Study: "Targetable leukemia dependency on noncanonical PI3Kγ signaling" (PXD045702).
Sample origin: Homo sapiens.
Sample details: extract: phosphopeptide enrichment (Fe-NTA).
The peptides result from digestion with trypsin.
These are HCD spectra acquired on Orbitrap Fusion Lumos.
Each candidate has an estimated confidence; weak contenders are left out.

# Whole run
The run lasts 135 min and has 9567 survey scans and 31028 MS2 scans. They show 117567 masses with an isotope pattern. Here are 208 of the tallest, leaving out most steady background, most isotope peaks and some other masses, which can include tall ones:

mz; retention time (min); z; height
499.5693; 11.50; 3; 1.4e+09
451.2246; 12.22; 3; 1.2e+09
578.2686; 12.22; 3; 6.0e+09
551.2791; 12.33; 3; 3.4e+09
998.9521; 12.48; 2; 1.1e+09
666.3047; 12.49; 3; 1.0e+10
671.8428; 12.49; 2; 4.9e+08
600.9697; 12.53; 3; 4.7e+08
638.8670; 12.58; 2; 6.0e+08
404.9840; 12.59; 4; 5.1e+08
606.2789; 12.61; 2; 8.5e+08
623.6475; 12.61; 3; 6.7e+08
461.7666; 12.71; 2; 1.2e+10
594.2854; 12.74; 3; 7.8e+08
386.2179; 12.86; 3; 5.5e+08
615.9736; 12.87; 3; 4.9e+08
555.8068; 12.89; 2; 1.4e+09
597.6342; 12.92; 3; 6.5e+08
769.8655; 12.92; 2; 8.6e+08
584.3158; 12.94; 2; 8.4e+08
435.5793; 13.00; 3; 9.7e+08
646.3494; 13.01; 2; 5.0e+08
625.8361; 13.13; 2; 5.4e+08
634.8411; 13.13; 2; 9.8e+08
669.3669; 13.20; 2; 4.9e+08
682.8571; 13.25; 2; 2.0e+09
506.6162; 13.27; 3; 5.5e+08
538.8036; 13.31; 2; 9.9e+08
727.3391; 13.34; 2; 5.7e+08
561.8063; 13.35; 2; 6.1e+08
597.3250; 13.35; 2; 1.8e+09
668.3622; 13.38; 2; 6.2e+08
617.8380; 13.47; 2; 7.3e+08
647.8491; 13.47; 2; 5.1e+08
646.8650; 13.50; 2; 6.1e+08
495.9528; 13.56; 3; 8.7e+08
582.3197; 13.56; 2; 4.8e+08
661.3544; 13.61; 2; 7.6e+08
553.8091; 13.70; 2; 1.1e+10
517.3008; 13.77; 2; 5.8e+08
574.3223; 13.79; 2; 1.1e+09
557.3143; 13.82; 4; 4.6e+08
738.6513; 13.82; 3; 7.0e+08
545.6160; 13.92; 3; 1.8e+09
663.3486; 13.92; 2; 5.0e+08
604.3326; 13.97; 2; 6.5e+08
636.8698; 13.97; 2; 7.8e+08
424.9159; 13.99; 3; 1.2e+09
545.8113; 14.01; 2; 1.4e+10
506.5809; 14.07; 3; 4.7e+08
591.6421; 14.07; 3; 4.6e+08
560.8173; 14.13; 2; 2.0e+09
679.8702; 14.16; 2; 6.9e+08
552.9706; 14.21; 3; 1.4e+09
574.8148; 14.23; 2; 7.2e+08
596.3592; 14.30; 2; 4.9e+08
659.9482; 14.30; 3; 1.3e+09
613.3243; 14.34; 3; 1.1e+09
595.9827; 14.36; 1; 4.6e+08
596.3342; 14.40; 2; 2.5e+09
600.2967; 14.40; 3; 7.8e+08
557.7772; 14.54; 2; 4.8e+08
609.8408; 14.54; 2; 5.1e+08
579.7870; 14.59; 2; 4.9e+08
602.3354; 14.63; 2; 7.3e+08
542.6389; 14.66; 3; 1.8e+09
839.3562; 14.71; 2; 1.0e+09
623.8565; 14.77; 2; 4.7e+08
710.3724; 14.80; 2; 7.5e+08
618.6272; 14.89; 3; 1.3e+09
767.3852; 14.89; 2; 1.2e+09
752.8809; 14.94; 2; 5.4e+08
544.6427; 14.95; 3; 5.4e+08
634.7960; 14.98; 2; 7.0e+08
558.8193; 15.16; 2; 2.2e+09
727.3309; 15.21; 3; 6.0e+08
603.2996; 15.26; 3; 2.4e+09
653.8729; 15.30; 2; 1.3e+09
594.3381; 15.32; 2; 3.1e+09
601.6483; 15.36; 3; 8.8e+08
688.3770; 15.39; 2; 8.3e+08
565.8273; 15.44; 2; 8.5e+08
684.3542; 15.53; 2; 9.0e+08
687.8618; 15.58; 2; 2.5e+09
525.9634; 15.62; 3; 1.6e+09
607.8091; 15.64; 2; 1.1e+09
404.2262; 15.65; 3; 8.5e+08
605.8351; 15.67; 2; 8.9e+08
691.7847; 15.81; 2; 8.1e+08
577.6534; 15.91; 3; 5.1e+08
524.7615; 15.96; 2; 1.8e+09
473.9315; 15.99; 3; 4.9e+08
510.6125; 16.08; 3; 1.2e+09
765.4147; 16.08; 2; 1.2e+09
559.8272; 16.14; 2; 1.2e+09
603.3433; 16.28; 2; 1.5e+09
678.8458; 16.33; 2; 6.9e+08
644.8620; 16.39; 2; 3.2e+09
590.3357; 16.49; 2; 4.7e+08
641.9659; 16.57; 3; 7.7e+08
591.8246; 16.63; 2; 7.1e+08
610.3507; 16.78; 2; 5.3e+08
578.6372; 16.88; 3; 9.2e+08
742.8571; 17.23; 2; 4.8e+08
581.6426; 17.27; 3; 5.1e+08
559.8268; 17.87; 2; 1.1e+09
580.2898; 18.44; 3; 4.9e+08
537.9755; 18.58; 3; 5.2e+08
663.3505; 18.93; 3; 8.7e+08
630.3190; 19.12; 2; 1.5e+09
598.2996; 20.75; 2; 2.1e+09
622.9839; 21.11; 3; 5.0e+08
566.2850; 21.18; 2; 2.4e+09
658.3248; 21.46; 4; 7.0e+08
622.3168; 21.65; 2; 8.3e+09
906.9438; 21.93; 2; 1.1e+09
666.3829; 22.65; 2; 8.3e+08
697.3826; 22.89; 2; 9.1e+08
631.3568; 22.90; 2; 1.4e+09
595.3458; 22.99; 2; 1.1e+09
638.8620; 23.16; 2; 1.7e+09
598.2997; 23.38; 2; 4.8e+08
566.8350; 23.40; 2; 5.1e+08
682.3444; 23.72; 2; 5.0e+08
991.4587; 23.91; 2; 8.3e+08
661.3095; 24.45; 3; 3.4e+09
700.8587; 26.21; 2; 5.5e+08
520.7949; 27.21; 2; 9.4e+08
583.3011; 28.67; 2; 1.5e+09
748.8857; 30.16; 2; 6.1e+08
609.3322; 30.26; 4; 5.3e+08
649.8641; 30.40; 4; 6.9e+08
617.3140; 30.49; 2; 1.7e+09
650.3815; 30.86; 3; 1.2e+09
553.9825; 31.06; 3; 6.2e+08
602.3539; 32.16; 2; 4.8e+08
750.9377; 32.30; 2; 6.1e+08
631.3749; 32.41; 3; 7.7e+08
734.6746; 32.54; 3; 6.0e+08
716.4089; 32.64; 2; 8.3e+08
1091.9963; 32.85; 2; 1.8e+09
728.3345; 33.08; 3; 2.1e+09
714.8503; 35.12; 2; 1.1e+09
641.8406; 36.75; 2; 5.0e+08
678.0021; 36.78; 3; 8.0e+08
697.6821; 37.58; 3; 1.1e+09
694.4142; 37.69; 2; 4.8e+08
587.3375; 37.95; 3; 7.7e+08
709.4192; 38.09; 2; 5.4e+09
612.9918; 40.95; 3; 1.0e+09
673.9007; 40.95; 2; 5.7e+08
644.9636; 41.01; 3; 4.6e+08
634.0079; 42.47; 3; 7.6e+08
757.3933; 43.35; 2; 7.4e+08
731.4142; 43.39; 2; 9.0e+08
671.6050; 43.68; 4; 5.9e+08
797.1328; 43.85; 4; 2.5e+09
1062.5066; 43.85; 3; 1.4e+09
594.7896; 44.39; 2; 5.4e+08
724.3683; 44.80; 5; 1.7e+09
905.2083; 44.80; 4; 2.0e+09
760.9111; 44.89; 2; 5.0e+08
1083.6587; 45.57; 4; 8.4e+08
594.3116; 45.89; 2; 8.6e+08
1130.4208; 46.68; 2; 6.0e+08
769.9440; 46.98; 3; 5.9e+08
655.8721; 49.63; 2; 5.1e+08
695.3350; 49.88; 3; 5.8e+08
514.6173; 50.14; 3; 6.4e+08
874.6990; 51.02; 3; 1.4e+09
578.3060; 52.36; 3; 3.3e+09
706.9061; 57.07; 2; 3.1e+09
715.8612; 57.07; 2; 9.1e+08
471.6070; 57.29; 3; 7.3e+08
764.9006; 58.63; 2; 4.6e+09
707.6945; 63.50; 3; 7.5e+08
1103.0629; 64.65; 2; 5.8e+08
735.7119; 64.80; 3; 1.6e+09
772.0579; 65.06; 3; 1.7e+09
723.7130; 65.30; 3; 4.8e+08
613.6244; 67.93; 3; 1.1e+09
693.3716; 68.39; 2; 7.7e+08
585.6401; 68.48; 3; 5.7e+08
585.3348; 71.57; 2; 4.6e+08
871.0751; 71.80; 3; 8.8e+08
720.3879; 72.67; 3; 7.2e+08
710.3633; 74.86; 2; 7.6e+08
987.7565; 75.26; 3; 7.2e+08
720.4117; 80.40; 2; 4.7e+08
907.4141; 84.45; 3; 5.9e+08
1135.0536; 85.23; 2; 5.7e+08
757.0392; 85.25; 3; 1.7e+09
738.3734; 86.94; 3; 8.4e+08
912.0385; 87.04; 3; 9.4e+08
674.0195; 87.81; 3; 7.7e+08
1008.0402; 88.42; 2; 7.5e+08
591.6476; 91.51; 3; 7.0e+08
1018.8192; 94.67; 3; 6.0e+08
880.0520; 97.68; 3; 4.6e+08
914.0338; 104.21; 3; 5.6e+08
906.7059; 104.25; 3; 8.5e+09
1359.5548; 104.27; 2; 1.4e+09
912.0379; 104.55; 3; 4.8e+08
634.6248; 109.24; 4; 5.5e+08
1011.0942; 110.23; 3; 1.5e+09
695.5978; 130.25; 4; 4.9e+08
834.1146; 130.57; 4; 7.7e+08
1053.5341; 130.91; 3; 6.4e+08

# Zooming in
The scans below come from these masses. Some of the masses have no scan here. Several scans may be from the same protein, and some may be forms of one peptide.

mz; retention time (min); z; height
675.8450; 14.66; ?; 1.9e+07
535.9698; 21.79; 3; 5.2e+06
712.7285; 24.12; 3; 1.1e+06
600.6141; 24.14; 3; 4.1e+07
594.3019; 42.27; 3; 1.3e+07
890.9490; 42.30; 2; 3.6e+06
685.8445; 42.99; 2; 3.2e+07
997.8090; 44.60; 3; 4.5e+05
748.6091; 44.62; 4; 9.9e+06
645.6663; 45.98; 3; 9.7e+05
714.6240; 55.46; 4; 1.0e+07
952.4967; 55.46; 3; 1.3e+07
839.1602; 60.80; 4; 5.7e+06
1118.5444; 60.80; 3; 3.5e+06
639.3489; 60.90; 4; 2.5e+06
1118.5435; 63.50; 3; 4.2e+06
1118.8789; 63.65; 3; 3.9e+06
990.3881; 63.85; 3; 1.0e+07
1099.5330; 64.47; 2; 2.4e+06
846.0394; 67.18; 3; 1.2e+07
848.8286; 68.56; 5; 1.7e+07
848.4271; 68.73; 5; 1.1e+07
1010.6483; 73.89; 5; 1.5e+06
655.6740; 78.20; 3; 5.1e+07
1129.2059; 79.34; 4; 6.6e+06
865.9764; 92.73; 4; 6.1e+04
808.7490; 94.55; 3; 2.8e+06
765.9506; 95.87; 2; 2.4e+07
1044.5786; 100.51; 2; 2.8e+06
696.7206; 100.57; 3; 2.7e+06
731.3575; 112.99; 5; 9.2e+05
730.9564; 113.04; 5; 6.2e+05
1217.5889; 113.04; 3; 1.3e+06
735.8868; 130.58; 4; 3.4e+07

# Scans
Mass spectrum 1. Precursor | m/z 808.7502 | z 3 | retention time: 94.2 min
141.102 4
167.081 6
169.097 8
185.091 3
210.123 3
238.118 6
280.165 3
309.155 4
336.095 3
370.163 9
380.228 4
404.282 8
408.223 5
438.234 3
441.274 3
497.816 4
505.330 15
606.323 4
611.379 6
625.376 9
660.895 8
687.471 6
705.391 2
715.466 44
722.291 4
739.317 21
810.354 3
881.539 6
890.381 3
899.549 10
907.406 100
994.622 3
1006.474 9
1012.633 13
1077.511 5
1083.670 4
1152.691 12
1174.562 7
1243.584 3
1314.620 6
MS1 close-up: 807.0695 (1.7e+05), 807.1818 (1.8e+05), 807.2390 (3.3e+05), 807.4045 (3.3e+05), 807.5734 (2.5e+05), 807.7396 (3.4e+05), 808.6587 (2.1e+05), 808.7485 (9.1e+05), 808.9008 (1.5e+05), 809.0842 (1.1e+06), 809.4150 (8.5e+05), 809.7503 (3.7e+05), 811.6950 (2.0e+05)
Peak labels: {"y6": 739.317, "y6²⁺": 370.163, "y7 +A": 810.354, "y8 +P": 907.406, "y9 +V": 1006.474, "y10 +A": 1077.511, "y11 +P": 1174.562, "b1 +[TMTpro]-V": 404.282, "b2 +T": 505.330, "b4 +PL": 715.466, "b6 +PS": 899.549, "b7 +L": 1012.633, "b8 +A": 1083.670, "y6-NH3": 722.291, "y8-NH3": 890.381, "y12-H3PO4": 1243.584, "y13-H3PO4": 1314.620, "b6-H2O": 881.539, "b7-H2O": 994.622, "b9-H3PO4": 1152.691, "a4": 687.471, "internal PA-CO": 141.102, "internal PS-H2O": 167.081, "internal PA": 169.097, "internal PS": 185.091, "internal AS[Phospho]P": 336.095}
Possible identities:
1) [TMTpro]-VTPLPSLAS[Phospho]PAVPAPGYC[Carbamidomethyl]SR	99%

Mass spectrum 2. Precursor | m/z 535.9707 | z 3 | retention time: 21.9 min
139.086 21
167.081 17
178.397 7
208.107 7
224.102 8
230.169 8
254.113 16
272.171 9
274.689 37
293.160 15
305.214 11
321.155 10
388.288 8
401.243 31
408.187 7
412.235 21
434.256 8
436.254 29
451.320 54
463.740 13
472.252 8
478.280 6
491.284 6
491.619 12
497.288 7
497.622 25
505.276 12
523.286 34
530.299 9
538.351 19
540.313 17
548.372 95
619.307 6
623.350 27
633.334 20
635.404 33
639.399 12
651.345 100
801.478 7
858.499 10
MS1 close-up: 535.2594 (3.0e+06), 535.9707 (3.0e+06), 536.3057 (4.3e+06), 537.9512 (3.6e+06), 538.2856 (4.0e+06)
Peak labels: {"y1 +K[TMTpro]": 451.320, "y2 +P": 548.372, "y2²⁺": 274.689, "y3 +S": 635.404, "y5 +S[Dehydrated]P": 801.478, "y5²⁺": 401.243, "y6 +G": 858.499, "y7²⁺ +P": 478.280, "b1 +[TMTpro]-M": 436.254, "b2 +S": 523.286, "b3 +Q": 651.345, "b2-H2O": 505.276, "b3-H2O": 633.334, "a3": 623.350, "internal S[Dehydrated]P-CO": 139.086, "internal S[Dehydrated]P": 167.081, "internal PGS[Dehydrated]": 224.102, "internal S[Dehydrated]PS": 254.113, "internal PGS[Dehydrated]P": 321.155, "internal PGS[Dehydrated]PS": 408.187, "intact tag": 305.214}
Possible identities:
1) [TMTpro]-MSQPGS[Dehydrated]PSPK[TMTpro]	85%

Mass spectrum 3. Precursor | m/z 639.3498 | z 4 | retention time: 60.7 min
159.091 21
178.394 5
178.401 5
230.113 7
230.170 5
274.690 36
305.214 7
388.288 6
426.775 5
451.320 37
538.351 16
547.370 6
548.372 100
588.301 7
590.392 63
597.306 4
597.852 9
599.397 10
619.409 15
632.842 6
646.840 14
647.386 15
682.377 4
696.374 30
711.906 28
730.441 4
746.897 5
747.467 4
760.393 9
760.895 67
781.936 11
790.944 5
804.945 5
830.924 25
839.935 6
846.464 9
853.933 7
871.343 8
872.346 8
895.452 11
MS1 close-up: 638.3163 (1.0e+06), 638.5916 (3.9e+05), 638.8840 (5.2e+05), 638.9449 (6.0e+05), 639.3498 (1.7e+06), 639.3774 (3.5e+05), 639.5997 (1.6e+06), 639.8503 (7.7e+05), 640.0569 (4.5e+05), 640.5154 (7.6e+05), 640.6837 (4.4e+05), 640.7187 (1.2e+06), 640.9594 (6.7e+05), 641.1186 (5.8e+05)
Peak labels: {"y1 +K[TMTpro]": 451.320, "y2 +P": 548.372, "y2²⁺": 274.690, "y3 +A": 619.409, "y4 +Q": 747.467, "b2²⁺ +[TMTpro]-K[TMTpro]D": 426.775, "b5²⁺ +SS[Phospho]S": 597.306, "b6²⁺ +V": 646.840, "b7²⁺ +V": 696.374, "b8²⁺ +E": 760.895, "b9²⁺ +W": 853.933, "y4-NH3": 730.441, "b5-H2O²⁺": 588.301, "b6-H3PO4²⁺": 597.852, "b7-H3PO4²⁺": 647.386, "b8-H3PO4²⁺": 711.906, "b9-H3PO4²⁺": 804.945, "b10-H2O²⁺": 895.452, "internal TQ": 230.113, "immonium W": 159.091, "intact tag": 305.214}
Possible identities:
1) [TMTpro]-K[TMTpro]DSS[Phospho]SVVEWTQAPK[TMTpro]	40%
2) [TMTpro]-K[TMTpro]DS[Phospho]SSVVEWTQAPK[TMTpro]	35%
3) [TMTpro]-K[TMTpro]DSSS[Phospho]VVEWTQAPK[TMTpro]	20%
The fragments leave the site open.

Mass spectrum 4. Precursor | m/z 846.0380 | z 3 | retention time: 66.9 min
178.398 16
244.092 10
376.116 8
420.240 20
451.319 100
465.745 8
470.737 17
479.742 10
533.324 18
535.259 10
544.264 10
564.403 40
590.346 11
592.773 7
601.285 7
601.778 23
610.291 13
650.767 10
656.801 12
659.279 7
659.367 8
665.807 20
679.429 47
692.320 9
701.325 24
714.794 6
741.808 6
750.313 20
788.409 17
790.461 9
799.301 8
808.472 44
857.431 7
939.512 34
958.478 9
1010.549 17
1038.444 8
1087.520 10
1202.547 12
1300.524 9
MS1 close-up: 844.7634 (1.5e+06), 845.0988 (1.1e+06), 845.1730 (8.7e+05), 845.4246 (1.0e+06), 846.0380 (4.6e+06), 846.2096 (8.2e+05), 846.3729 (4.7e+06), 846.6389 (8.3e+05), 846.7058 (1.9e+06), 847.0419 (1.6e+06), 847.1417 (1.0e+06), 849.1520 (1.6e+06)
Peak labels: {"y1 +K[TMTpro]": 451.319, "y2 +I": 564.403, "y3 +D": 679.429, "y4 +E": 808.472, "y5 +M": 939.512, "y6 +A": 1010.549, "b1 +[TMTpro]-D": 420.240, "b2 +I": 533.324, "b3 +G": 590.346, "y4-H2O": 790.461, "b4-H3PO4": 659.367, "b5-H3PO4": 788.409, "b9-H3PO4": 1300.524, "internal DQ": 244.092, "internal MED": 376.116}
Possible identities:
1) [TMTpro]-DIGS[Phospho]ES[Phospho]TEDQAMEDIK[TMTpro]	60%
2) [TMTpro]-DIGS[Phospho]EST[Phospho]EDQAMEDIK[TMTpro]	30%
3) [TMTpro]-DIGSES[Phospho]T[Phospho]EDQAMEDIK[TMTpro]	5%
The fragments leave the site open.

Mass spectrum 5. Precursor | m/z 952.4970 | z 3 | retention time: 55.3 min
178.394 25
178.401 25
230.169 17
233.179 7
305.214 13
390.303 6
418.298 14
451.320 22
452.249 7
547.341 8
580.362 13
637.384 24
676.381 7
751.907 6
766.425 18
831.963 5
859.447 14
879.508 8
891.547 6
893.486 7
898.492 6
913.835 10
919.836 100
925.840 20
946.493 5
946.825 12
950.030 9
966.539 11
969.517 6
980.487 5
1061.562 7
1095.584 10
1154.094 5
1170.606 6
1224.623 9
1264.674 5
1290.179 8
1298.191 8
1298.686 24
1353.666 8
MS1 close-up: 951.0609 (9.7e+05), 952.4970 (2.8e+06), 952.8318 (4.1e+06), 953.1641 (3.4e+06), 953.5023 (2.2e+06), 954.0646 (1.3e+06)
Peak labels: {"y1 +K[TMTpro]": 451.320, "y2 +E": 580.362, "y3 +G": 637.384, "y4 +E": 766.425, "y5 +I": 879.508, "y6 +S": 966.539, "y7 +E": 1095.584, "y8 +E": 1224.623, "y9 +E": 1353.666, "y10²⁺ +K[TMTpro]": 893.486, "y11²⁺ +L": 950.030, "b1 +[TMTpro]-I": 418.298, "b2 +E": 547.341, "b3 +E": 676.381, "b7²⁺": 751.907, "y15-H3PO4²⁺": 1170.606, "b5-H3PO4": 859.447, "b9-H3PO4²⁺": 831.963, "b15-H3PO4²⁺": 1154.094, "a1": 390.303, "precursor-H3PO4³⁺": 919.836, "precursor-H2O³⁺": 946.493, "precursor-NH3³⁺": 946.825, "intact tag": 305.214}
Possible identities:
1) [TMTpro]-IEENS[Phospho]LK[TMTpro]EEESIEGEK[TMTpro]	99%

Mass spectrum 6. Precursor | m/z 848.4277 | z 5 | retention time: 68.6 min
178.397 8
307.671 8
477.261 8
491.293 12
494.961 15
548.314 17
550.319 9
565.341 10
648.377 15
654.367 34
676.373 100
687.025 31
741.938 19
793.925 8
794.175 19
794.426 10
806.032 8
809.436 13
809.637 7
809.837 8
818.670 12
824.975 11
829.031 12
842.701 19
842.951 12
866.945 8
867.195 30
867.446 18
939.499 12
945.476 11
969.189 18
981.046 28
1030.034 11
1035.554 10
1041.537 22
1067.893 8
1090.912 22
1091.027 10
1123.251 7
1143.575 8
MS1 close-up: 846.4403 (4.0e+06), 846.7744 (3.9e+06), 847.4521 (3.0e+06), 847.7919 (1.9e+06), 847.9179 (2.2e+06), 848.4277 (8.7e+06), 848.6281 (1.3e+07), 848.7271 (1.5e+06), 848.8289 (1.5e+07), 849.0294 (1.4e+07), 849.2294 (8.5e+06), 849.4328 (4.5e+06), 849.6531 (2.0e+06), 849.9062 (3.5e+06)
Peak labels: {"y5²⁺": 307.671, "y8²⁺ +PLE": 477.261, "y10²⁺ +PK[TMTpro]": 741.938, "y10³⁺": 494.961, "y15²⁺": 1030.034, "y15³⁺": 687.025, "b1 +[TMTpro]-W": 491.293, "b2 +G": 548.314, "b3 +Q": 676.373, "y12-H3PO4²⁺": 824.975, "y15-H3PO4²⁺": 981.046, "b6-H3PO4": 939.499, "b17-H3PO4²⁺": 1041.537, "a3": 648.377}
Possible identities:
1) [TMTpro]-WGQPPS[Phospho]PTPVPRPPDADPNTPS[Phospho]PK[TMTpro]PLEGRPER	75%
2) [TMTpro]-WGQPPSPT[Phospho]PVPRPPDADPNTPS[Phospho]PK[TMTpro]PLEGRPER	15%
The fragments leave the site open.

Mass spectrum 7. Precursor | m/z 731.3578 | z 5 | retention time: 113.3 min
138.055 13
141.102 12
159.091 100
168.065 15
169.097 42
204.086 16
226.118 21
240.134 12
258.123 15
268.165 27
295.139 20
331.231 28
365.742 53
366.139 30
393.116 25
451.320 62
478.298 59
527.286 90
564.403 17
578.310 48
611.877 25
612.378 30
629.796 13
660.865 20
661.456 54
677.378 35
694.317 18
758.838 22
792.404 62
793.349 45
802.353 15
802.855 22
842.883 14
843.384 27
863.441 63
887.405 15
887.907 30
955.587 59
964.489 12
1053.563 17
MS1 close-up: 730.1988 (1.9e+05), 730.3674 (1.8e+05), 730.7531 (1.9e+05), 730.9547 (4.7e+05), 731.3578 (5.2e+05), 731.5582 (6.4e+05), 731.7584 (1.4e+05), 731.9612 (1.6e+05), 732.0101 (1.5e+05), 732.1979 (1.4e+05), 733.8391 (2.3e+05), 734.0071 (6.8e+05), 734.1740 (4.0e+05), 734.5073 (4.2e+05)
Peak labels: {"y1 +K[TMTpro]": 451.320, "y2 +L": 564.403, "y3 +P": 661.456, "y3²⁺": 331.231, "y6 +PQS[Phospho]": 1053.563, "y6²⁺": 527.286, "y9²⁺ +PAV": 660.865, "b3 +[TMTpro]-SGE": 578.310, "b4 +V": 677.378, "b5 +D": 792.404, "b6 +A": 863.441, "b7 +T": 964.489, "y4-H3PO4²⁺": 365.742, "y6-H3PO4": 955.587, "y6-H3PO4²⁺": 478.298, "y9-H3PO4²⁺": 611.877, "internal AP-CO": 141.102, "internal AP": 169.097, "internal PQ": 226.118, "internal APA": 240.134, "internal AW": 258.123, "internal PAV": 268.165, "internal PQS[Phospho]": 393.116, "immonium W": 159.091, "y9-H3PO4²⁺ 13C": 612.378}
Possible identities:
1) [TMTpro]-SGEVDATS[Phospho]DQEESVAWALAPAVPQS[Phospho]PLK[TMTpro] with an M+2 precursor	60%
2) [TMTpro]-SGEVDATSDQEES[Phospho]VAWALAPAVPQS[Phospho]PLK[TMTpro] with an M+2 precursor	25%
The fragments leave the site open.

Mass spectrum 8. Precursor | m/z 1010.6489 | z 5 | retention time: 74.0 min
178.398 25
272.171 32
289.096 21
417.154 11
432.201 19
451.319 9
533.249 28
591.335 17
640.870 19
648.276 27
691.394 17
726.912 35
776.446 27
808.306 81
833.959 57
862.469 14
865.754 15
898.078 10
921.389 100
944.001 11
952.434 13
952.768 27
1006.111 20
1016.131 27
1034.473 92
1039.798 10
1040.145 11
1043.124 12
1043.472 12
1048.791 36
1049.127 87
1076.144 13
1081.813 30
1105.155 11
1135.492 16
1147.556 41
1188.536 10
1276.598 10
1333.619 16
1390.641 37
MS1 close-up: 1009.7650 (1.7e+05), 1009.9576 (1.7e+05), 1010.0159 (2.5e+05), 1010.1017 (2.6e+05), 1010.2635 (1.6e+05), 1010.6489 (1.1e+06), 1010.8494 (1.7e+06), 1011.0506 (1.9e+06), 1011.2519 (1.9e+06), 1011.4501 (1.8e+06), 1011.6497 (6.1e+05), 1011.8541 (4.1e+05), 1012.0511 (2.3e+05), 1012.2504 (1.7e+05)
Peak labels: {"y2 +PR": 272.171, "y3 +C[Carbamidomethyl]": 432.201, "y4 +T": 533.249, "y5 +D": 648.276, "y6 +C[Carbamidomethyl]": 808.306, "y7 +L": 921.389, "y8 +I": 1034.473, "y9 +I": 1147.556, "y10 +E": 1276.598, "y11 +G": 1333.619, "y12 +G": 1390.641, "b5²⁺": 591.335, "b6²⁺ +V": 640.870, "b7²⁺ +T": 691.394, "b8²⁺ +A": 726.912, "b9²⁺ +V": 776.446, "b10²⁺ +D": 833.959, "b11²⁺ +G": 862.469, "b12²⁺ +Y": 944.001, "b18³⁺": 898.078, "b19³⁺ +Y": 952.434, "b21³⁺ +C[Carbamidomethyl]E": 1048.791, "b22³⁺ +V": 1081.813, "internal C[Carbamidomethyl]Q": 289.096, "internal C[Carbamidomethyl]QQ": 417.154, "b19³⁺ 13C": 952.768, "b21³⁺ 13C": 1049.127}
Possible identities:
1) [TMTpro]-K[TMTpro]GEEEVTAVDGYET[Phospho]DHQDYC[Carbamidomethyl]EVC[Carbamidomethyl]QQGGEIILC[Carbamidomethyl]DTC[Carbamidomethyl]PR	80%
2) [TMTpro]-K[TMTpro]GEEEVTAVDGYETDHQDY[Phospho]C[Carbamidomethyl]EVC[Carbamidomethyl]QQGGEIILC[Carbamidomethyl]DTC[Carbamidomethyl]PR	15%
The fragments leave the site open.

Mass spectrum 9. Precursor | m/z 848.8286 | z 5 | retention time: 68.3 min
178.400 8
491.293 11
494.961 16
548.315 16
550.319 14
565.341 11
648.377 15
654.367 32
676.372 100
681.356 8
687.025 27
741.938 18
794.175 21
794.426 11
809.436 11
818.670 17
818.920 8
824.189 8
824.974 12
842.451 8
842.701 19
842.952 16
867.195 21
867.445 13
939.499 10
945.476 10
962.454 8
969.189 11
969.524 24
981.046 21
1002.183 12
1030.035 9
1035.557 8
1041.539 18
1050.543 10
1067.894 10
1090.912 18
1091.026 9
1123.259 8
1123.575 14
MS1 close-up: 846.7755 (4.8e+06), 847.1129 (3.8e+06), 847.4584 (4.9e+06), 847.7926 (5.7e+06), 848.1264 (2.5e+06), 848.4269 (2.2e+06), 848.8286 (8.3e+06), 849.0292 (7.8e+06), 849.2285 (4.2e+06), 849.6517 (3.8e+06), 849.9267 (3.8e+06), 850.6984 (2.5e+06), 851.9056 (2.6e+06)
Peak labels: {"y10²⁺": 741.938, "y10³⁺": 494.961, "y15²⁺": 1030.035, "y15³⁺": 687.025, "b1 +[TMTpro]-W": 491.293, "b2 +G": 548.315, "b3 +Q": 676.372, "y12-H3PO4²⁺": 824.974, "y15-H3PO4²⁺": 981.046, "b6-H3PO4": 939.499, "b17-H3PO4²⁺": 1041.539, "a3": 648.377}
Possible identities:
1) [TMTpro]-WGQPPS[Phospho]PTPVPRPPDADPNTPS[Phospho]PK[TMTpro]PLEGRPER with an M+2 precursor	50%
2) [TMTpro]-WGQPPSPT[Phospho]PVPRPPDADPNTPS[Phospho]PK[TMTpro]PLEGRPER with an M+2 precursor	10%
The fragments leave the site open.

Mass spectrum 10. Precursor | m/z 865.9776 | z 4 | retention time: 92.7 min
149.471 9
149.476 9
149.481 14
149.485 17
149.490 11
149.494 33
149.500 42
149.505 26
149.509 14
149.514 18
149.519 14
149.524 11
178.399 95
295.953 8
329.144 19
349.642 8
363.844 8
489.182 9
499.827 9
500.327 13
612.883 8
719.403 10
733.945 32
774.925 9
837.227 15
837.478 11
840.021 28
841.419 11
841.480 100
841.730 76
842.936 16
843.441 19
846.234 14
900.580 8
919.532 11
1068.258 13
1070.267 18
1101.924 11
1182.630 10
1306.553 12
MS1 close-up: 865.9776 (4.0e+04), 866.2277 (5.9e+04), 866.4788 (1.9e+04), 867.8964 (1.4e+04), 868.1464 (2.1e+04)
Peak labels: {"y5": 919.532, "b2 +[TMTpro]-YK[TMTpro]": 900.580, "b3²⁺ +V": 500.327, "b5²⁺ +PQ": 612.883, "b7²⁺ +LE": 733.945, "b9²⁺ +IV": 840.021, "y12-H3PO4²⁺": 842.936, "y18-H3PO4²⁺": 1182.630, "precursor-H3PO4⁴⁺": 841.480, "precursor-H3PO4⁴⁺ 13C": 841.730, "y12-H3PO4²⁺ 13C": 843.441}
Possible identities:
1) [TMTpro]-YK[TMTpro]VPQLEIVPNS[Phospho]AEERLHSMK[TMTpro]	75%
2) [TMTpro]-YK[TMTpro]VPQLEIVPNSAEERLHS[Phospho]MK[TMTpro]	15%
The fragments leave the site open.

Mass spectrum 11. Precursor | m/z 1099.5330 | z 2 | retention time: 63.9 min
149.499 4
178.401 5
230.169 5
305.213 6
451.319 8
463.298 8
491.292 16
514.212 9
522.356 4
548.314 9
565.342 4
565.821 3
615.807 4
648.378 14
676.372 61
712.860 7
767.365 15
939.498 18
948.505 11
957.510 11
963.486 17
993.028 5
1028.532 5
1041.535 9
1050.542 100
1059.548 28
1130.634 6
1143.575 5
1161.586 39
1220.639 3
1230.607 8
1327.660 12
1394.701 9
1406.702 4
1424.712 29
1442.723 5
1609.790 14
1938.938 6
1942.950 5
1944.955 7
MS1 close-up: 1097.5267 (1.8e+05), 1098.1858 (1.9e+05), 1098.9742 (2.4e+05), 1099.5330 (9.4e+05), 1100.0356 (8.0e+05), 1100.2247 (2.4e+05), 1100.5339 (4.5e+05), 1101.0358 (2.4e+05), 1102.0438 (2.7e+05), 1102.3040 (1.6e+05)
Peak labels: {"y5": 514.212, "y7 +PR": 767.365, "y9 +PV": 963.486, "y11 +PT": 1161.586, "b1 +[TMTpro]-W": 491.292, "b2 +G": 548.314, "b3 +Q": 676.372, "y11-H2O": 1143.575, "y12-H3PO4": 1230.607, "y12-H3PO4²⁺": 615.807, "y13-H3PO4": 1327.660, "y14-H3PO4": 1424.712, "y14-H3PO4²⁺": 712.860, "y16-H3PO4": 1609.790, "b6-H3PO4": 939.498, "b15-H3PO4²⁺": 948.505, "a1": 463.298, "a3": 648.378, "precursor-H3PO4²⁺": 1050.542, "intact tag": 305.213}
Possible identities:
1) [TMTpro]-WGQPPS[Phospho]PTPVPRPPDAD	85%
2) [TMTpro]-WGQPPSPT[Phospho]PVPRPPDAD	15%
The fragments leave the site open.

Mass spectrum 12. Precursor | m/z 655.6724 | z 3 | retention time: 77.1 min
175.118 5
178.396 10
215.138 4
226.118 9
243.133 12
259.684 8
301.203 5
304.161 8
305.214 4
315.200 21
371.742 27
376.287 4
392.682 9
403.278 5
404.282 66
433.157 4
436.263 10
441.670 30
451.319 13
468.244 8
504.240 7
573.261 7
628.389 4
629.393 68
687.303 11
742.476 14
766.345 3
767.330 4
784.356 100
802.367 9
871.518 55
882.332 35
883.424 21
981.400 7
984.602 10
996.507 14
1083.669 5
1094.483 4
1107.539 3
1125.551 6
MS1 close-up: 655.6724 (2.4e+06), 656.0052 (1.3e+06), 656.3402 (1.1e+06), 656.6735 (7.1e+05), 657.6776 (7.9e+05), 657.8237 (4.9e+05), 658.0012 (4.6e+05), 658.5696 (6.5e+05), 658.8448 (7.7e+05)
Peak labels: {"y1 +R": 175.118, "y2 +E": 304.161, "y4 +AE": 504.240, "y7 +PNS[Phospho]": 882.332, "y7²⁺": 441.670, "y8 +V": 981.400, "y9 +I": 1094.483, "b1 +[TMTpro]-V": 404.282, "b3 +PQ": 629.393, "b4 +L": 742.476, "b5 +E": 871.518, "b6 +I": 984.602, "b7 +V": 1083.669, "y5-H3PO4": 573.261, "y6-H3PO4": 687.303, "y7-H3PO4": 784.356, "y7-H3PO4²⁺": 392.682, "y7-NH3²⁺": 433.157, "y8-H3PO4": 883.424, "y9-H3PO4": 996.507, "y10-H3PO4": 1125.551, "a1": 376.287, "internal LE-CO": 215.138, "internal PQ": 226.118, "internal LE": 243.133, "internal PQLE": 468.244, "intact tag": 305.214}
Possible identities:
1) [TMTpro]-VPQLEIVPNS[Phospho]AEER	99%

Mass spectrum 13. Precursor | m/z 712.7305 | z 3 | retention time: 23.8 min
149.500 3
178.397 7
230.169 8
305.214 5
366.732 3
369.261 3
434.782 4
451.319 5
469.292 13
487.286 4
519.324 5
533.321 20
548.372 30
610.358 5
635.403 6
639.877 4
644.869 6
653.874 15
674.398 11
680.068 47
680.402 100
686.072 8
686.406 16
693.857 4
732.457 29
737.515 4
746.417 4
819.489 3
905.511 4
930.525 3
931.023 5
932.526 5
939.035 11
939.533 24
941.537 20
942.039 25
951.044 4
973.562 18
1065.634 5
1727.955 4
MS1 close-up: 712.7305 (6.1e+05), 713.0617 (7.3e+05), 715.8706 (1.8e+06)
Relative to scan 2, this peptide measures about 530.28 Da heavier. The peaks in common include that scan's y1, y2 and y3.
Peak labels: {"y1 +K[TMTpro]": 451.319, "y2 +P": 548.372, "y3 +S": 635.403, "y4 +P": 732.457, "y4²⁺": 366.732, "y5 +S": 819.489, "y7 +PG": 973.562, "y7²⁺": 487.286, "b1 +[TMTpro]-K[TMTpro]": 737.515, "b1²⁺": 369.261, "b2²⁺ +M": 434.782, "b3-H3PO4²⁺": 469.292, "b4-H3PO4": 1065.634, "b4-H3PO4²⁺": 533.321, "b6-H3PO4²⁺": 610.358, "b7-H3PO4²⁺": 653.874, "b7-H2O²⁺": 693.857, "precursor-H3PO4³⁺": 680.068, "intact tag": 305.214, "precursor-H3PO4³⁺ 13C": 680.402}
Possible identities:
1) [TMTpro]-K[TMTpro]MS[Phospho]QPGSPSPK[TMTpro]	99%

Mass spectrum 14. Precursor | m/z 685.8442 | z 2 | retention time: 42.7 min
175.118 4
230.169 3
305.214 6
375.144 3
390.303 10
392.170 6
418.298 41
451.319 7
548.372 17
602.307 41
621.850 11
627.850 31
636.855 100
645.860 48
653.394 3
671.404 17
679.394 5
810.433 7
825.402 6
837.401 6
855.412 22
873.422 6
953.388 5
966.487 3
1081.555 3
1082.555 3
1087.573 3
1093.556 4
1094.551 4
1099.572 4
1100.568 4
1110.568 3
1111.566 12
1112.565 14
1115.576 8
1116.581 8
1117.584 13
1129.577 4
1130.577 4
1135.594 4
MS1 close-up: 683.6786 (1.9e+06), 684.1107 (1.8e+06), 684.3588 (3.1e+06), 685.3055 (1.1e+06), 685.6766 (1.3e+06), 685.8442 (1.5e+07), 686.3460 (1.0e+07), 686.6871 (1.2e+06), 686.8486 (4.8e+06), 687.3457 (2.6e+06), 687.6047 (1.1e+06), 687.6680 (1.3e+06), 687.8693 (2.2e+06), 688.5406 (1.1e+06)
Peak labels: {"y1 +R": 175.118, "y3 +GC[Carbamidomethyl]": 392.170, "y5 +PL": 602.307, "y8 +PSS[Phospho]": 953.388, "b1 +[TMTpro]-L": 418.298, "y3-NH3": 375.144, "y8-H3PO4": 855.412, "b4-H3PO4": 671.404, "a1": 390.303, "precursor-H3PO4²⁺": 636.855, "intact tag": 305.214}
Possible identities:
1) [TMTpro]-LPSS[Phospho]PLGC[Carbamidomethyl]R	95%
2) [TMTpro]-LPS[Phospho]SPLGC[Carbamidomethyl]R	5%
The fragments leave the site open.

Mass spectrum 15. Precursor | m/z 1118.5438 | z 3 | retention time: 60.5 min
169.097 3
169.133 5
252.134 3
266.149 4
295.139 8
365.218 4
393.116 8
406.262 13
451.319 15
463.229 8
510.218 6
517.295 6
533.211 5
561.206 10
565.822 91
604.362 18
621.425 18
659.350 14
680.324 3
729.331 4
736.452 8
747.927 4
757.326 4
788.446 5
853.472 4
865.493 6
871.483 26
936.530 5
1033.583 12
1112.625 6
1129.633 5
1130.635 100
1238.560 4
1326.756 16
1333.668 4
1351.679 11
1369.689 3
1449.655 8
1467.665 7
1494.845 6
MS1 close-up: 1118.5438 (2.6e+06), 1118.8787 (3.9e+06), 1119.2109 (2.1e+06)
Peak labels: {"y1 +K[TMTpro]": 451.319, "y3 +GI": 621.425, "y4 +D": 736.452, "y5 +E": 865.493, "y6 +A": 936.530, "y7 +P": 1033.583, "y7²⁺": 517.295, "y8 +P": 1130.635, "y8²⁺": 565.822, "y10 +PV": 1326.756, "y12 +PA": 1494.845, "y12²⁺": 747.927, "b1 +[TMTpro]-T": 406.262, "b3 +PT": 604.362, "b5 +PS": 788.446, "b9": 1238.560, "b11 +TQ": 1467.665, "y8-H2O": 1112.625, "b6-H3PO4": 871.483, "b11-H3PO4": 1369.689, "b11-H2O": 1449.655, "internal PA": 169.097, "internal PAP": 266.149, "internal PAPV": 365.218, "internal PNT[Phospho]": 393.116, "internal PPAED": 510.218, "internal PNT[Phospho]PA": 561.206}
Possible identities:
1) [TMTpro]-TPTPST[Phospho]PGDTQPNT[Phospho]PAPVPPAEDGIK[TMTpro]	95%

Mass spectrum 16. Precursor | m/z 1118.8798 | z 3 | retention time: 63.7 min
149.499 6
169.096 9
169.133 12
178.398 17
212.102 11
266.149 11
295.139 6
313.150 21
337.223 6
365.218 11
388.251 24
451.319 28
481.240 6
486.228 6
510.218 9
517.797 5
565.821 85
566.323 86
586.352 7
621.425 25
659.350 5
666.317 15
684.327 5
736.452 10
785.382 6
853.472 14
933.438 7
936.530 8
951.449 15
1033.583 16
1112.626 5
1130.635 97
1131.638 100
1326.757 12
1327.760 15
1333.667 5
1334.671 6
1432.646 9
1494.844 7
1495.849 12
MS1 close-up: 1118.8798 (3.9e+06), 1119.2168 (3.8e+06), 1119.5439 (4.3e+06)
Peak labels: {"y1 +K[TMTpro]": 451.319, "y3 +GI": 621.425, "y4 +D": 736.452, "y6 +AE": 936.530, "y7 +P": 1033.583, "y8 +P": 1130.635, "y8²⁺": 565.821, "y10 +PV": 1326.757, "y12 +PA": 1494.844, "b1 +[TMTpro]-T[Phospho]": 486.228, "b3 +PT": 684.327, "y8-H2O": 1112.626, "b3-H3PO4": 586.352, "b3-H2O": 666.317, "b6-H3PO4": 951.449, "internal PA": 169.096, "internal PN": 212.102, "internal PAP": 266.149, "internal PNT-H2O": 295.139, "internal PNT": 313.150, "internal PAPV": 365.218, "internal PNTPA": 481.240, "internal PPAED": 510.218, "y8²⁺ 13C": 566.323, "y8 13C": 1131.638, "y10 13C": 1327.760, "y12 13C": 1495.849}
Possible identities:
1) [TMTpro]-T[Phospho]PTPST[Phospho]PGDTQPNTPAPVPPAEDGIK[TMTpro] with an M+1 precursor	45%
2) [TMTpro]-T[Phospho]PTPS[Phospho]TPGDTQPNTPAPVPPAEDGIK[TMTpro] with an M+1 precursor	35%
3) [TMTpro]-T[Phospho]PTPSTPGDTQPNT[Phospho]PAPVPPAEDGIK[TMTpro] with an M+1 precursor	5%
The fragments leave the site open.

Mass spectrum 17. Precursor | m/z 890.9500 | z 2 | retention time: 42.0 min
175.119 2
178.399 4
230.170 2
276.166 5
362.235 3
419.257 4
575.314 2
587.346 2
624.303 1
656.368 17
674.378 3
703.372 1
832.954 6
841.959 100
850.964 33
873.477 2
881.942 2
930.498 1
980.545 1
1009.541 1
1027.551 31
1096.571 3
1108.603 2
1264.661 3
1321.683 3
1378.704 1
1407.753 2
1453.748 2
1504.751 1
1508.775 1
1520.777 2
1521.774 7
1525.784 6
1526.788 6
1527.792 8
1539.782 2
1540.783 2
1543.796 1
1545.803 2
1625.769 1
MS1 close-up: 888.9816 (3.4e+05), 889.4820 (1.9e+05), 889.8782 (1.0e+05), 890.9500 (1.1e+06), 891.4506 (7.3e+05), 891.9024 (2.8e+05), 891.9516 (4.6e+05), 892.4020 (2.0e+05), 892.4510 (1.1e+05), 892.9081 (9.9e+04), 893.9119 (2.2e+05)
Peak labels: {"y1 +R": 175.119, "y2 +T": 276.166, "y5 +GLE": 575.314, "y6 +Q": 703.372, "y8 +GL": 873.477, "y9 +G": 930.498, "y10 +P": 1027.551, "b1 +[TMTpro]-G": 362.235, "b2 +G": 419.257, "b4 +PA": 587.346, "y10-H2O": 1009.541, "y11-H3PO4": 1096.571, "y13-H3PO4": 1264.661, "y14-H3PO4": 1321.683, "b5-H3PO4": 656.368, "b9-H3PO4": 980.545, "b10-H3PO4": 1108.603, "b13-H3PO4": 1407.753, "precursor-H3PO4²⁺": 841.959, "precursor-H2O²⁺": 881.942}
Possible identities:
1) [TMTpro]-GGPAS[Phospho]PGGLQGLETR	99%

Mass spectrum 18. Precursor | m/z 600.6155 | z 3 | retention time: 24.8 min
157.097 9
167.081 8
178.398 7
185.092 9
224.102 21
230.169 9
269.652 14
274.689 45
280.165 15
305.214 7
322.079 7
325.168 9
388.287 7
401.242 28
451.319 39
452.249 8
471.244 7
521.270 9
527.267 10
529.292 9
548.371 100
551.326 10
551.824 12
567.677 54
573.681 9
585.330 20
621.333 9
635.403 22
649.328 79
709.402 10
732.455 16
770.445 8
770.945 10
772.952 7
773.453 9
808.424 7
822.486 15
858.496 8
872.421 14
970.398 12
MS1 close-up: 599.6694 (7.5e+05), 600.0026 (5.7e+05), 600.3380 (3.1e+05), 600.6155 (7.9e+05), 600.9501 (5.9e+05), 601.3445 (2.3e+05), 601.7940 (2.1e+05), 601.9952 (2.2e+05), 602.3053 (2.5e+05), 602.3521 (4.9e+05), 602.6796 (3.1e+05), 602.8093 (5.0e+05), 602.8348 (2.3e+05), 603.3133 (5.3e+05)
Against scan 13, this peptide measures about 336.34 Da lighter. The peaks in common include scan 13's y1, y2, y3 and y4.
Peak labels: {"y1 +K[TMTpro]": 451.319, "y2 +P": 548.371, "y2²⁺": 274.689, "y3 +S": 635.403, "y4 +P": 732.455, "y7²⁺ +PGS[Phospho]": 527.267, "b1 +[TMTpro]-M[Oxidation]": 452.249, "y5-H3PO4²⁺": 401.242, "y6-H3PO4": 858.496, "b2-H3PO4": 521.270, "b3-H3PO4": 649.328, "b6-H3PO4": 970.398, "internal PS-CO": 157.097, "internal PS-H2O": 167.081, "internal PS": 185.092, "internal PGS[Phospho]": 322.079, "intact tag": 305.214}
Possible identities:
1) [TMTpro]-M[Oxidation]S[Phospho]QPGS[Phospho]PSPK[TMTpro]	99%

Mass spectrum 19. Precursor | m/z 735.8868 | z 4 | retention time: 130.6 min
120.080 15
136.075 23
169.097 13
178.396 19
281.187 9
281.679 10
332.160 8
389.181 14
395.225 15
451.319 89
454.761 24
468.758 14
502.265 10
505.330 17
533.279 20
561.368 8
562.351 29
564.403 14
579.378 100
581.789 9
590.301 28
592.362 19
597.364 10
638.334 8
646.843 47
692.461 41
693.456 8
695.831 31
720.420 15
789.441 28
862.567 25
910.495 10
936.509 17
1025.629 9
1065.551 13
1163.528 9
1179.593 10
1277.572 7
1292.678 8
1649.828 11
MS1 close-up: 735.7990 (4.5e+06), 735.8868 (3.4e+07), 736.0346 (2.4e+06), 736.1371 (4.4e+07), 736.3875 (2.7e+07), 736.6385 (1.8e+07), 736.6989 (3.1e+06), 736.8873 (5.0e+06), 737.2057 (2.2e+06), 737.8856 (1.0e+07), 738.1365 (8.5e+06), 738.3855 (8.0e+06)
Peak labels: {"y1 +K[TMTpro]": 451.319, "y2 +Q": 579.378, "y3 +I": 692.461, "y5 +GL": 862.567, "y6 +Y": 1025.629, "y8²⁺ +PA": 597.364, "b2 +[TMTpro]-SL": 505.330, "b3 +S": 592.362, "b4 +Q": 720.420, "b7 +S[Phospho]FE": 1163.528, "b8 +N": 1277.572, "y2-H2O": 561.368, "y2-NH3": 562.351, "y2-NH3²⁺": 281.679, "b5-H3PO4": 789.441, "b6-H3PO4": 936.509, "b7-H3PO4": 1065.551, "b8-H3PO4": 1179.593, "b9-H3PO4": 1292.678, "b12-H3PO4": 1649.828, "internal PA": 169.097, "internal PAY": 332.160, "internal PAYG": 389.181, "internal PAYGL": 502.265, "immonium F": 120.080, "immonium Y": 136.075}
Possible identities:
1) [TMTpro]-SLSQS[Phospho]FENLLDEPAYGLIQK[TMTpro]	99%

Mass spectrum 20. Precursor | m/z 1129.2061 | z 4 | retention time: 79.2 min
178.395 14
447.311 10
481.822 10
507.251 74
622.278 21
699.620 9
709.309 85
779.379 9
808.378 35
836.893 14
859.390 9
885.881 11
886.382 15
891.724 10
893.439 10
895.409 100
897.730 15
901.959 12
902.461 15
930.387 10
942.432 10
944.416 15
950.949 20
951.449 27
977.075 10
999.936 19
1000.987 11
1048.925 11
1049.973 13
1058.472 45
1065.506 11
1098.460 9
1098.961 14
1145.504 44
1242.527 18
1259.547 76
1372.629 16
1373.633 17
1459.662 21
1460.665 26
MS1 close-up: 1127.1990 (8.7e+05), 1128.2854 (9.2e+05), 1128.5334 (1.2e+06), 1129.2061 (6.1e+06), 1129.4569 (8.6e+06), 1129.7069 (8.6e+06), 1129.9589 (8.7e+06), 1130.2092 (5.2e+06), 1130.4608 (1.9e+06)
Peak labels: {"y5": 507.251, "y6 +D": 622.278, "y7 +S": 709.309, "y8 +V": 808.378, "y9 +S": 895.409, "y10 +Y": 1058.472, "y11 +S": 1145.504, "y12 +N": 1259.547, "y13 +I": 1372.629, "y14 +S": 1459.662, "b2²⁺ +[TMTpro]-K[TMTpro]R": 447.311, "b11²⁺": 1048.925, "b11³⁺": 699.620, "b12²⁺ +V": 1098.460, "y12-NH3": 1242.527, "b3-H3PO4²⁺": 481.822, "b9-H3PO4²⁺": 885.881, "b11-H3PO4²⁺": 999.936, "b9-H3PO4²⁺ 13C": 886.382, "b12²⁺ 13C": 1098.961, "y13 13C": 1373.633, "y14 13C": 1460.665}
Possible identities:
1) [TMTpro]-K[TMTpro]RS[Phospho]S[Phospho]S[Phospho]EDDDLDVES[Phospho]DFDDASINSYSVSDGSTSR	90%
2) [TMTpro]-K[TMTpro]RS[Phospho]S[Phospho]S[Phospho]EDDDLDVESDFDDAS[Phospho]INSYSVSDGSTSR	5%
The fragments leave the site open.

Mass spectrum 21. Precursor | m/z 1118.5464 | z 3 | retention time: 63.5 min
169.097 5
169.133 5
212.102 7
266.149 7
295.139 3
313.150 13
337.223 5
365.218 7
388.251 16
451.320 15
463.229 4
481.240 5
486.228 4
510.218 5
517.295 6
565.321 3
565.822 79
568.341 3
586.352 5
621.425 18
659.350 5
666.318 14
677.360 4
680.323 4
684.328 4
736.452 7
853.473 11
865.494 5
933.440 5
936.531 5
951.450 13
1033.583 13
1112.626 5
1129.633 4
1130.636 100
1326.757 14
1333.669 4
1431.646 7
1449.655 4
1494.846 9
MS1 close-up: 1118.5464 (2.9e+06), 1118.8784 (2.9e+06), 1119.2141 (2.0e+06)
The same precursor as scan 15, but 3 min later. A modification may sit on another residue here, which would move the fragments between the two sites. Shared peaks include scan 15's y5, y6, y7, y7²⁺, y8, y8²⁺, y10 and y12.
Peak labels: {"y1 +K[TMTpro]": 451.320, "y3 +GI": 621.425, "y4 +D": 736.452, "y5 +E": 865.494, "y6 +A": 936.531, "y7 +P": 1033.583, "y7²⁺": 517.295, "y8 +P": 1130.636, "y8²⁺": 565.822, "y10 +PV": 1326.757, "y12 +PA": 1494.846, "b1 +[TMTpro]-T[Phospho]": 486.228, "b3 +PT": 684.328, "y8-H2O": 1112.626, "b3-H3PO4": 586.352, "b3-H2O": 666.318, "b6-H3PO4": 951.450, "b11-H3PO4": 1449.655, "internal PA": 169.097, "internal PN": 212.102, "internal PAP": 266.149, "internal PNT-H2O": 295.139, "internal PNT": 313.150, "internal PAPV": 365.218, "internal PNTPA": 481.240, "internal PPAED": 510.218}
Possible identities:
1) [TMTpro]-T[Phospho]PTPST[Phospho]PGDTQPNTPAPVPPAEDGIK[TMTpro]	55%
2) [TMTpro]-T[Phospho]PTPS[Phospho]TPGDTQPNTPAPVPPAEDGIK[TMTpro]	35%
3) [TMTpro]-T[Phospho]PTPSTPGDT[Phospho]QPNTPAPVPPAEDGIK[TMTpro]	5%
The fragments leave the site open.

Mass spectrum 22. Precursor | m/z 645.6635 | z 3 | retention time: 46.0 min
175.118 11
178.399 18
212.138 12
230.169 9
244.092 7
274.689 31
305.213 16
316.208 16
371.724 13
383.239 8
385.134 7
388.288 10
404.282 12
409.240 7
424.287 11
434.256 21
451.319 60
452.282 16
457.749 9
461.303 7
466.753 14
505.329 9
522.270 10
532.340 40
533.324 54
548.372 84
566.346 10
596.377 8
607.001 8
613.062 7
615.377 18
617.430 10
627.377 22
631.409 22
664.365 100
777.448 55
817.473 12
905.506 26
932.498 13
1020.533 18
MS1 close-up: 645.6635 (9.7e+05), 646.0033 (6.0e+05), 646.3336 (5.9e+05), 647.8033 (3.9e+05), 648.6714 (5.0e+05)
Peak labels: {"y1 +K[TMTpro]": 451.319, "y2 +P": 548.372, "y2²⁺": 274.689, "b1 +[TMTpro]-E": 434.256, "b2 +V": 533.324, "b3 +M": 664.365, "b4 +L": 777.448, "b5 +Q": 905.506, "b6 +N[Deamidated]": 1020.533, "y3-H3PO4": 631.409, "y3-H3PO4²⁺": 316.208, "y5-H3PO4": 817.473, "y5-H3PO4²⁺": 409.240, "y6-H3PO4": 932.498, "y6-H3PO4²⁺": 466.753, "a2": 505.329, "internal QN[Deamidated]": 244.092, "intact tag": 305.213}
Possible identities:
1) [TMTpro]-EVMLQN[Deamidated]GET[Phospho]PK[TMTpro]	90%

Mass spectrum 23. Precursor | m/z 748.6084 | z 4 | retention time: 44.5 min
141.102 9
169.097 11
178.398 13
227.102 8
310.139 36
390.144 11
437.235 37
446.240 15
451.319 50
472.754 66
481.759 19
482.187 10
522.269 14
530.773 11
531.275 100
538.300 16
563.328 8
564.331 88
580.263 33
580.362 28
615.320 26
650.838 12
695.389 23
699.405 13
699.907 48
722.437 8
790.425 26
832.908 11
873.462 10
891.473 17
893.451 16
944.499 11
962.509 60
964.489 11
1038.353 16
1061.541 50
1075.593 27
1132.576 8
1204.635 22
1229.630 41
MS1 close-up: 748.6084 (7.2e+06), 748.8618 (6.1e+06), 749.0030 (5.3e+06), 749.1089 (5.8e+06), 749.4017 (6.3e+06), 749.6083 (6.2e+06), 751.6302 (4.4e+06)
Peak labels: {"y1 +K[TMTpro]": 451.319, "y2 +E": 580.362, "y3 +D": 695.389, "y7²⁺": 580.263, "b3 +[TMTpro]-STA": 564.331, "b5 +PE": 790.425, "b6 +T": 891.473, "b7 +A": 962.509, "b8 +I": 1075.593, "b9 +E": 1204.635, "y5-H3PO4": 893.451, "y6-H3PO4": 964.489, "y7-H3PO4": 1061.541, "y7-H3PO4²⁺": 531.275, "y8-H3PO4": 1132.576, "y9-H3PO4": 1229.630, "y9-H3PO4²⁺": 615.320, "y10-H3PO4²⁺": 650.838, "b6-H2O": 873.462, "b7-H2O": 944.499, "internal AP-CO": 141.102, "internal AP": 169.097, "internal PE": 227.102, "internal C[Carbamidomethyl]TQ": 390.144}
Possible identities:
1) [TMTpro]-STAPETAIEC[Carbamidomethyl]TQAPAPAS[Phospho]EDEK[TMTpro]	99%

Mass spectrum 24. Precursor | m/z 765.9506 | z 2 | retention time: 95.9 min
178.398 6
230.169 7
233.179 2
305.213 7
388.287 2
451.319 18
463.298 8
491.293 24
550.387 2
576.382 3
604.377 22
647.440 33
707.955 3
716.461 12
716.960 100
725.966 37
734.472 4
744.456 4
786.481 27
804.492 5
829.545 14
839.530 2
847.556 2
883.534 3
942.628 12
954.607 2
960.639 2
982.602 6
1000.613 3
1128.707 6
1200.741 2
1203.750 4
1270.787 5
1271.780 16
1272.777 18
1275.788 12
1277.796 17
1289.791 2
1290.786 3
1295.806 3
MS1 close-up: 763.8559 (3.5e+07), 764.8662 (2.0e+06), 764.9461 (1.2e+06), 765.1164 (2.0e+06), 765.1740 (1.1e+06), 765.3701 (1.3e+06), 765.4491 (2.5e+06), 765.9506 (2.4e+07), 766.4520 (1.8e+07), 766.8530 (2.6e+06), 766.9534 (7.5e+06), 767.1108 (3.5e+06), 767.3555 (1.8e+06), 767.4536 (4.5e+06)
Peak labels: {"y1 +K[TMTpro]": 451.319, "y2 +V": 550.387, "y3 +P": 647.440, "b1 +[TMTpro]-W": 491.293, "b2 +L": 604.377, "y4-H3PO4": 716.461, "y5-H3PO4": 829.545, "y6-H3PO4": 942.628, "b4-H3PO4": 786.481, "b5-H3PO4": 883.534, "b6-H3PO4": 982.602, "a1": 463.298, "a2": 576.382, "precursor-H3PO4²⁺": 716.960, "intact tag": 305.213}
Possible identities:
1) [TMTpro]-WLIS[Phospho]PVK[TMTpro]	99%

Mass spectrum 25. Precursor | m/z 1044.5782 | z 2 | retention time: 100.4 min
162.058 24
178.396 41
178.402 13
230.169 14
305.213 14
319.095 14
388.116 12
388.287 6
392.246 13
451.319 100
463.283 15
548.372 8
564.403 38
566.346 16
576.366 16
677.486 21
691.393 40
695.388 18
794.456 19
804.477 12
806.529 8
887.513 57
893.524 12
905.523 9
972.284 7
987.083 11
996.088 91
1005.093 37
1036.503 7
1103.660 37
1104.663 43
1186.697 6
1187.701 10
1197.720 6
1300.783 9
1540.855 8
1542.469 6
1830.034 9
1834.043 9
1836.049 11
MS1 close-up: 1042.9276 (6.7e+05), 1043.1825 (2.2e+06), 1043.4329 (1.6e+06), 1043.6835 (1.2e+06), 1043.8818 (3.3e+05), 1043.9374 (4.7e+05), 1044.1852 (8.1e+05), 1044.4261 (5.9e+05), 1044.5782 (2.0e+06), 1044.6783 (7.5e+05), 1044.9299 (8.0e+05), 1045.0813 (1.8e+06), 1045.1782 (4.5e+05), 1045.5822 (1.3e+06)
Peak labels: {"y1 +K[TMTpro]": 451.319, "y2 +D": 566.346, "y3 +E": 695.388, "y4 +V": 794.456, "y5 +V": 893.524, "y7 +PI": 1103.660, "b1 +[TMTpro]-S": 392.246, "b2 +A": 463.283, "b3 +I": 576.366, "b4 +D": 691.393, "b5 +L": 804.477, "y8-H3PO4": 1186.697, "b6-H3PO4": 887.513, "a3": 548.372, "intact tag": 305.213, "y7 13C": 1104.663}
Possible identities:
1) [TMTpro]-SAIDLT[Phospho]PIVVEDK[TMTpro]	99%

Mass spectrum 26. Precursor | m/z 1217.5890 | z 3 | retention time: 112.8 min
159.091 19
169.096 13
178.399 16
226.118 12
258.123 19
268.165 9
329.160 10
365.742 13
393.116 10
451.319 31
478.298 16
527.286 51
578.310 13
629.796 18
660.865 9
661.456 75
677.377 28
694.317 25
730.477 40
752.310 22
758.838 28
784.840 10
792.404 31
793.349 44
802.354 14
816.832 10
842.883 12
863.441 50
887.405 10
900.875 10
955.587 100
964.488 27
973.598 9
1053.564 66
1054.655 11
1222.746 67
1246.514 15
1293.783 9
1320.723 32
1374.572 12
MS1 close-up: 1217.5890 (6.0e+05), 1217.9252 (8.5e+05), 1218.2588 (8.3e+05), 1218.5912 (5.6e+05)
Peak labels: {"y1 +K[TMTpro]": 451.319, "y3 +PL": 661.456, "y6 +PQS[Phospho]": 1053.564, "y6²⁺": 527.286, "y9 +PAV": 1320.723, "y9²⁺": 660.865, "b3 +[TMTpro]-SGE": 578.310, "b4 +V": 677.377, "b5 +D": 792.404, "b6 +A": 863.441, "b7 +T": 964.488, "b9 +S[Phospho]D": 1246.514, "b10 +Q": 1374.572, "y4-H3PO4": 730.477, "y4-H3PO4²⁺": 365.742, "y6-H3PO4": 955.587, "y6-H3PO4²⁺": 478.298, "y7-H3PO4": 1054.655, "y9-H3PO4": 1222.746, "y10-H3PO4": 1293.783, "internal AP": 169.096, "internal PQ": 226.118, "internal AW": 258.123, "internal PAV": 268.165, "internal AWA": 329.160, "internal PQS[Phospho]": 393.116, "immonium W": 159.091}
Possible identities:
1) [TMTpro]-SGEVDATS[Phospho]DQEESVAWALAPAVPQS[Phospho]PLK[TMTpro]	98%

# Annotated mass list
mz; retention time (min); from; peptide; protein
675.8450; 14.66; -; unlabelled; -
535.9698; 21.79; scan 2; [TMTpro]-MSQPGS[Dehydrated]PSPK[TMTpro]; CHD4
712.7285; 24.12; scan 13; [TMTpro]-K[TMTpro]MS[Phospho]QPGSPSPK[TMTpro]; CHD4
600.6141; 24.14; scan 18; [TMTpro]-M[Oxidation]S[Phospho]QPGS[Phospho]PSPK[TMTpro]; CHD4
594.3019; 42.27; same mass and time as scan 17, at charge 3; [TMTpro]-GGPAS[Phospho]PGGLQGLETR; HJURP
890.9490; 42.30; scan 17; [TMTpro]-GGPAS[Phospho]PGGLQGLETR; HJURP
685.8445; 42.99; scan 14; [TMTpro]-LPSS[Phospho]PLGC[Carbamidomethyl]R (site uncertain); HJURP
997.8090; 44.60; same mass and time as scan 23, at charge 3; [TMTpro]-STAPETAIEC[Carbamidomethyl]TQAPAPAS[Phospho]EDEK[TMTpro]; CHD4
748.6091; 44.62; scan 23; [TMTpro]-STAPETAIEC[Carbamidomethyl]TQAPAPAS[Phospho]EDEK[TMTpro]; CHD4
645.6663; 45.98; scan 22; [TMTpro]-EVMLQN[Deamidated]GET[Phospho]PK[TMTpro]; CHD4
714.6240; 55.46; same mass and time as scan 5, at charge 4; [TMTpro]-IEENS[Phospho]LK[TMTpro]EEESIEGEK[TMTpro]; CHD4
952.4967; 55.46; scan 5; [TMTpro]-IEENS[Phospho]LK[TMTpro]EEESIEGEK[TMTpro]; CHD4
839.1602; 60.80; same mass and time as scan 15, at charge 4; [TMTpro]-TPTPST[Phospho]PGDTQPNT[Phospho]PAPVPPAEDGIK[TMTpro]; CHD4
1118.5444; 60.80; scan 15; [TMTpro]-TPTPST[Phospho]PGDTQPNT[Phospho]PAPVPPAEDGIK[TMTpro]; CHD4
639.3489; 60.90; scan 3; [TMTpro]-K[TMTpro]DSS[Phospho]SVVEWTQAPK[TMTpro] (site uncertain); TBC1D15 (or a close relative)
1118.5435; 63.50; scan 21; [TMTpro]-T[Phospho]PTPST[Phospho]PGDTQPNTPAPVPPAEDGIK[TMTpro] (site uncertain); CHD4
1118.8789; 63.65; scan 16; [TMTpro]-T[Phospho]PTPST[Phospho]PGDTQPNTPAPVPPAEDGIK[TMTpro] with an M+1 precursor (site uncertain); CHD4
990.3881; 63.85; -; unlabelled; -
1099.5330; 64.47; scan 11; [TMTpro]-WGQPPS[Phospho]PTPVPRPPDAD (site uncertain); CHD4
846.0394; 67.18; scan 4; [TMTpro]-DIGS[Phospho]ES[Phospho]TEDQAMEDIK[TMTpro] (site uncertain); CSN1S1 of Bos taurus, a contaminant
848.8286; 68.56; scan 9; [TMTpro]-WGQPPS[Phospho]PTPVPRPPDADPNTPS[Phospho]PK[TMTpro]PLEGRPER with an M+2 precursor (only a guess); CHD4, if the peptide is right
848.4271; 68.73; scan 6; [TMTpro]-WGQPPS[Phospho]PTPVPRPPDADPNTPS[Phospho]PK[TMTpro]PLEGRPER (site uncertain); CHD4
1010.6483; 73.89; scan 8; [TMTpro]-K[TMTpro]GEEEVTAVDGYET[Phospho]DHQDYC[Carbamidomethyl]EVC[Carbamidomethyl]QQGGEIILC[Carbamidomethyl]DTC[Carbamidomethyl]PR (site uncertain); CHD4
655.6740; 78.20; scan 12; [TMTpro]-VPQLEIVPNS[Phospho]AEER; CSN1S1 of Bos taurus, a contaminant
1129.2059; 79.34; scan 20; [TMTpro]-K[TMTpro]RS[Phospho]S[Phospho]S[Phospho]EDDDLDVES[Phospho]DFDDASINSYSVSDGSTSR (site uncertain); CHD4
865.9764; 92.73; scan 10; [TMTpro]-YK[TMTpro]VPQLEIVPNS[Phospho]AEERLHSMK[TMTpro] (site uncertain); CSN1S1 of Bos taurus, a contaminant
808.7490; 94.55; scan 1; [TMTpro]-VTPLPSLAS[Phospho]PAVPAPGYC[Carbamidomethyl]SR; HJURP
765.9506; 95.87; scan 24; [TMTpro]-WLIS[Phospho]PVK[TMTpro]; HJURP
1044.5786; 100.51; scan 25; [TMTpro]-SAIDLT[Phospho]PIVVEDK[TMTpro]; CHD4
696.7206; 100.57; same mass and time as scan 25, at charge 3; [TMTpro]-SAIDLT[Phospho]PIVVEDK[TMTpro]; CHD4
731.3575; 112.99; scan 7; [TMTpro]-SGEVDATS[Phospho]DQEESVAWALAPAVPQS[Phospho]PLK[TMTpro] with an M+2 precursor (site uncertain); HJURP
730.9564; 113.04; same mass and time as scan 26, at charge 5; [TMTpro]-SGEVDATS[Phospho]DQEESVAWALAPAVPQS[Phospho]PLK[TMTpro]; HJURP
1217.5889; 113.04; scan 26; [TMTpro]-SGEVDATS[Phospho]DQEESVAWALAPAVPQS[Phospho]PLK[TMTpro]; HJURP
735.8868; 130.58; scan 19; [TMTpro]-SLSQS[Phospho]FENLLDEPAYGLIQK[TMTpro]; TBC1D15 (or a close relative)

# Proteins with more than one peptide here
- Scans 1, 7, 14, 17, 24 and 26: 5 peptides of Holliday junction recognition protein (HJURP, Q8NCD3). These scans cover residues 116-143, 177-196, 409-415, 469-483 and 639-647 of its 748 residues.
- Scans 2, 5, 6, 8, 11, 13, 15, 16, 18, 20, 21, 22, 23 and 25: 11 peptides of Chromodomain-helicase-DNA-binding protein 4 (CHD4, Q14839). These scans cover residues 306-338, 354-390, 510-541, 1529-1581, 1585-1606, 1648-1660 and 1671-1681 of its 1912 residues. Scan 9 may belong here too.
- Scans 3 and 19: 2 peptides of Isoform 2 of TBC1 domain family member 15 (TBC1D15, Q8TC07-2). These scans cover residues 68-81 and 201-220 of its 674 residues. Each could also come from a close relative.
- Scans 4, 10 and 12: 3 peptides of Alpha-S1-casein (CSN1S1, P02662, Bos taurus), a common contaminant. These scans cover residues 58-73 and 119-139 of its 214 residues.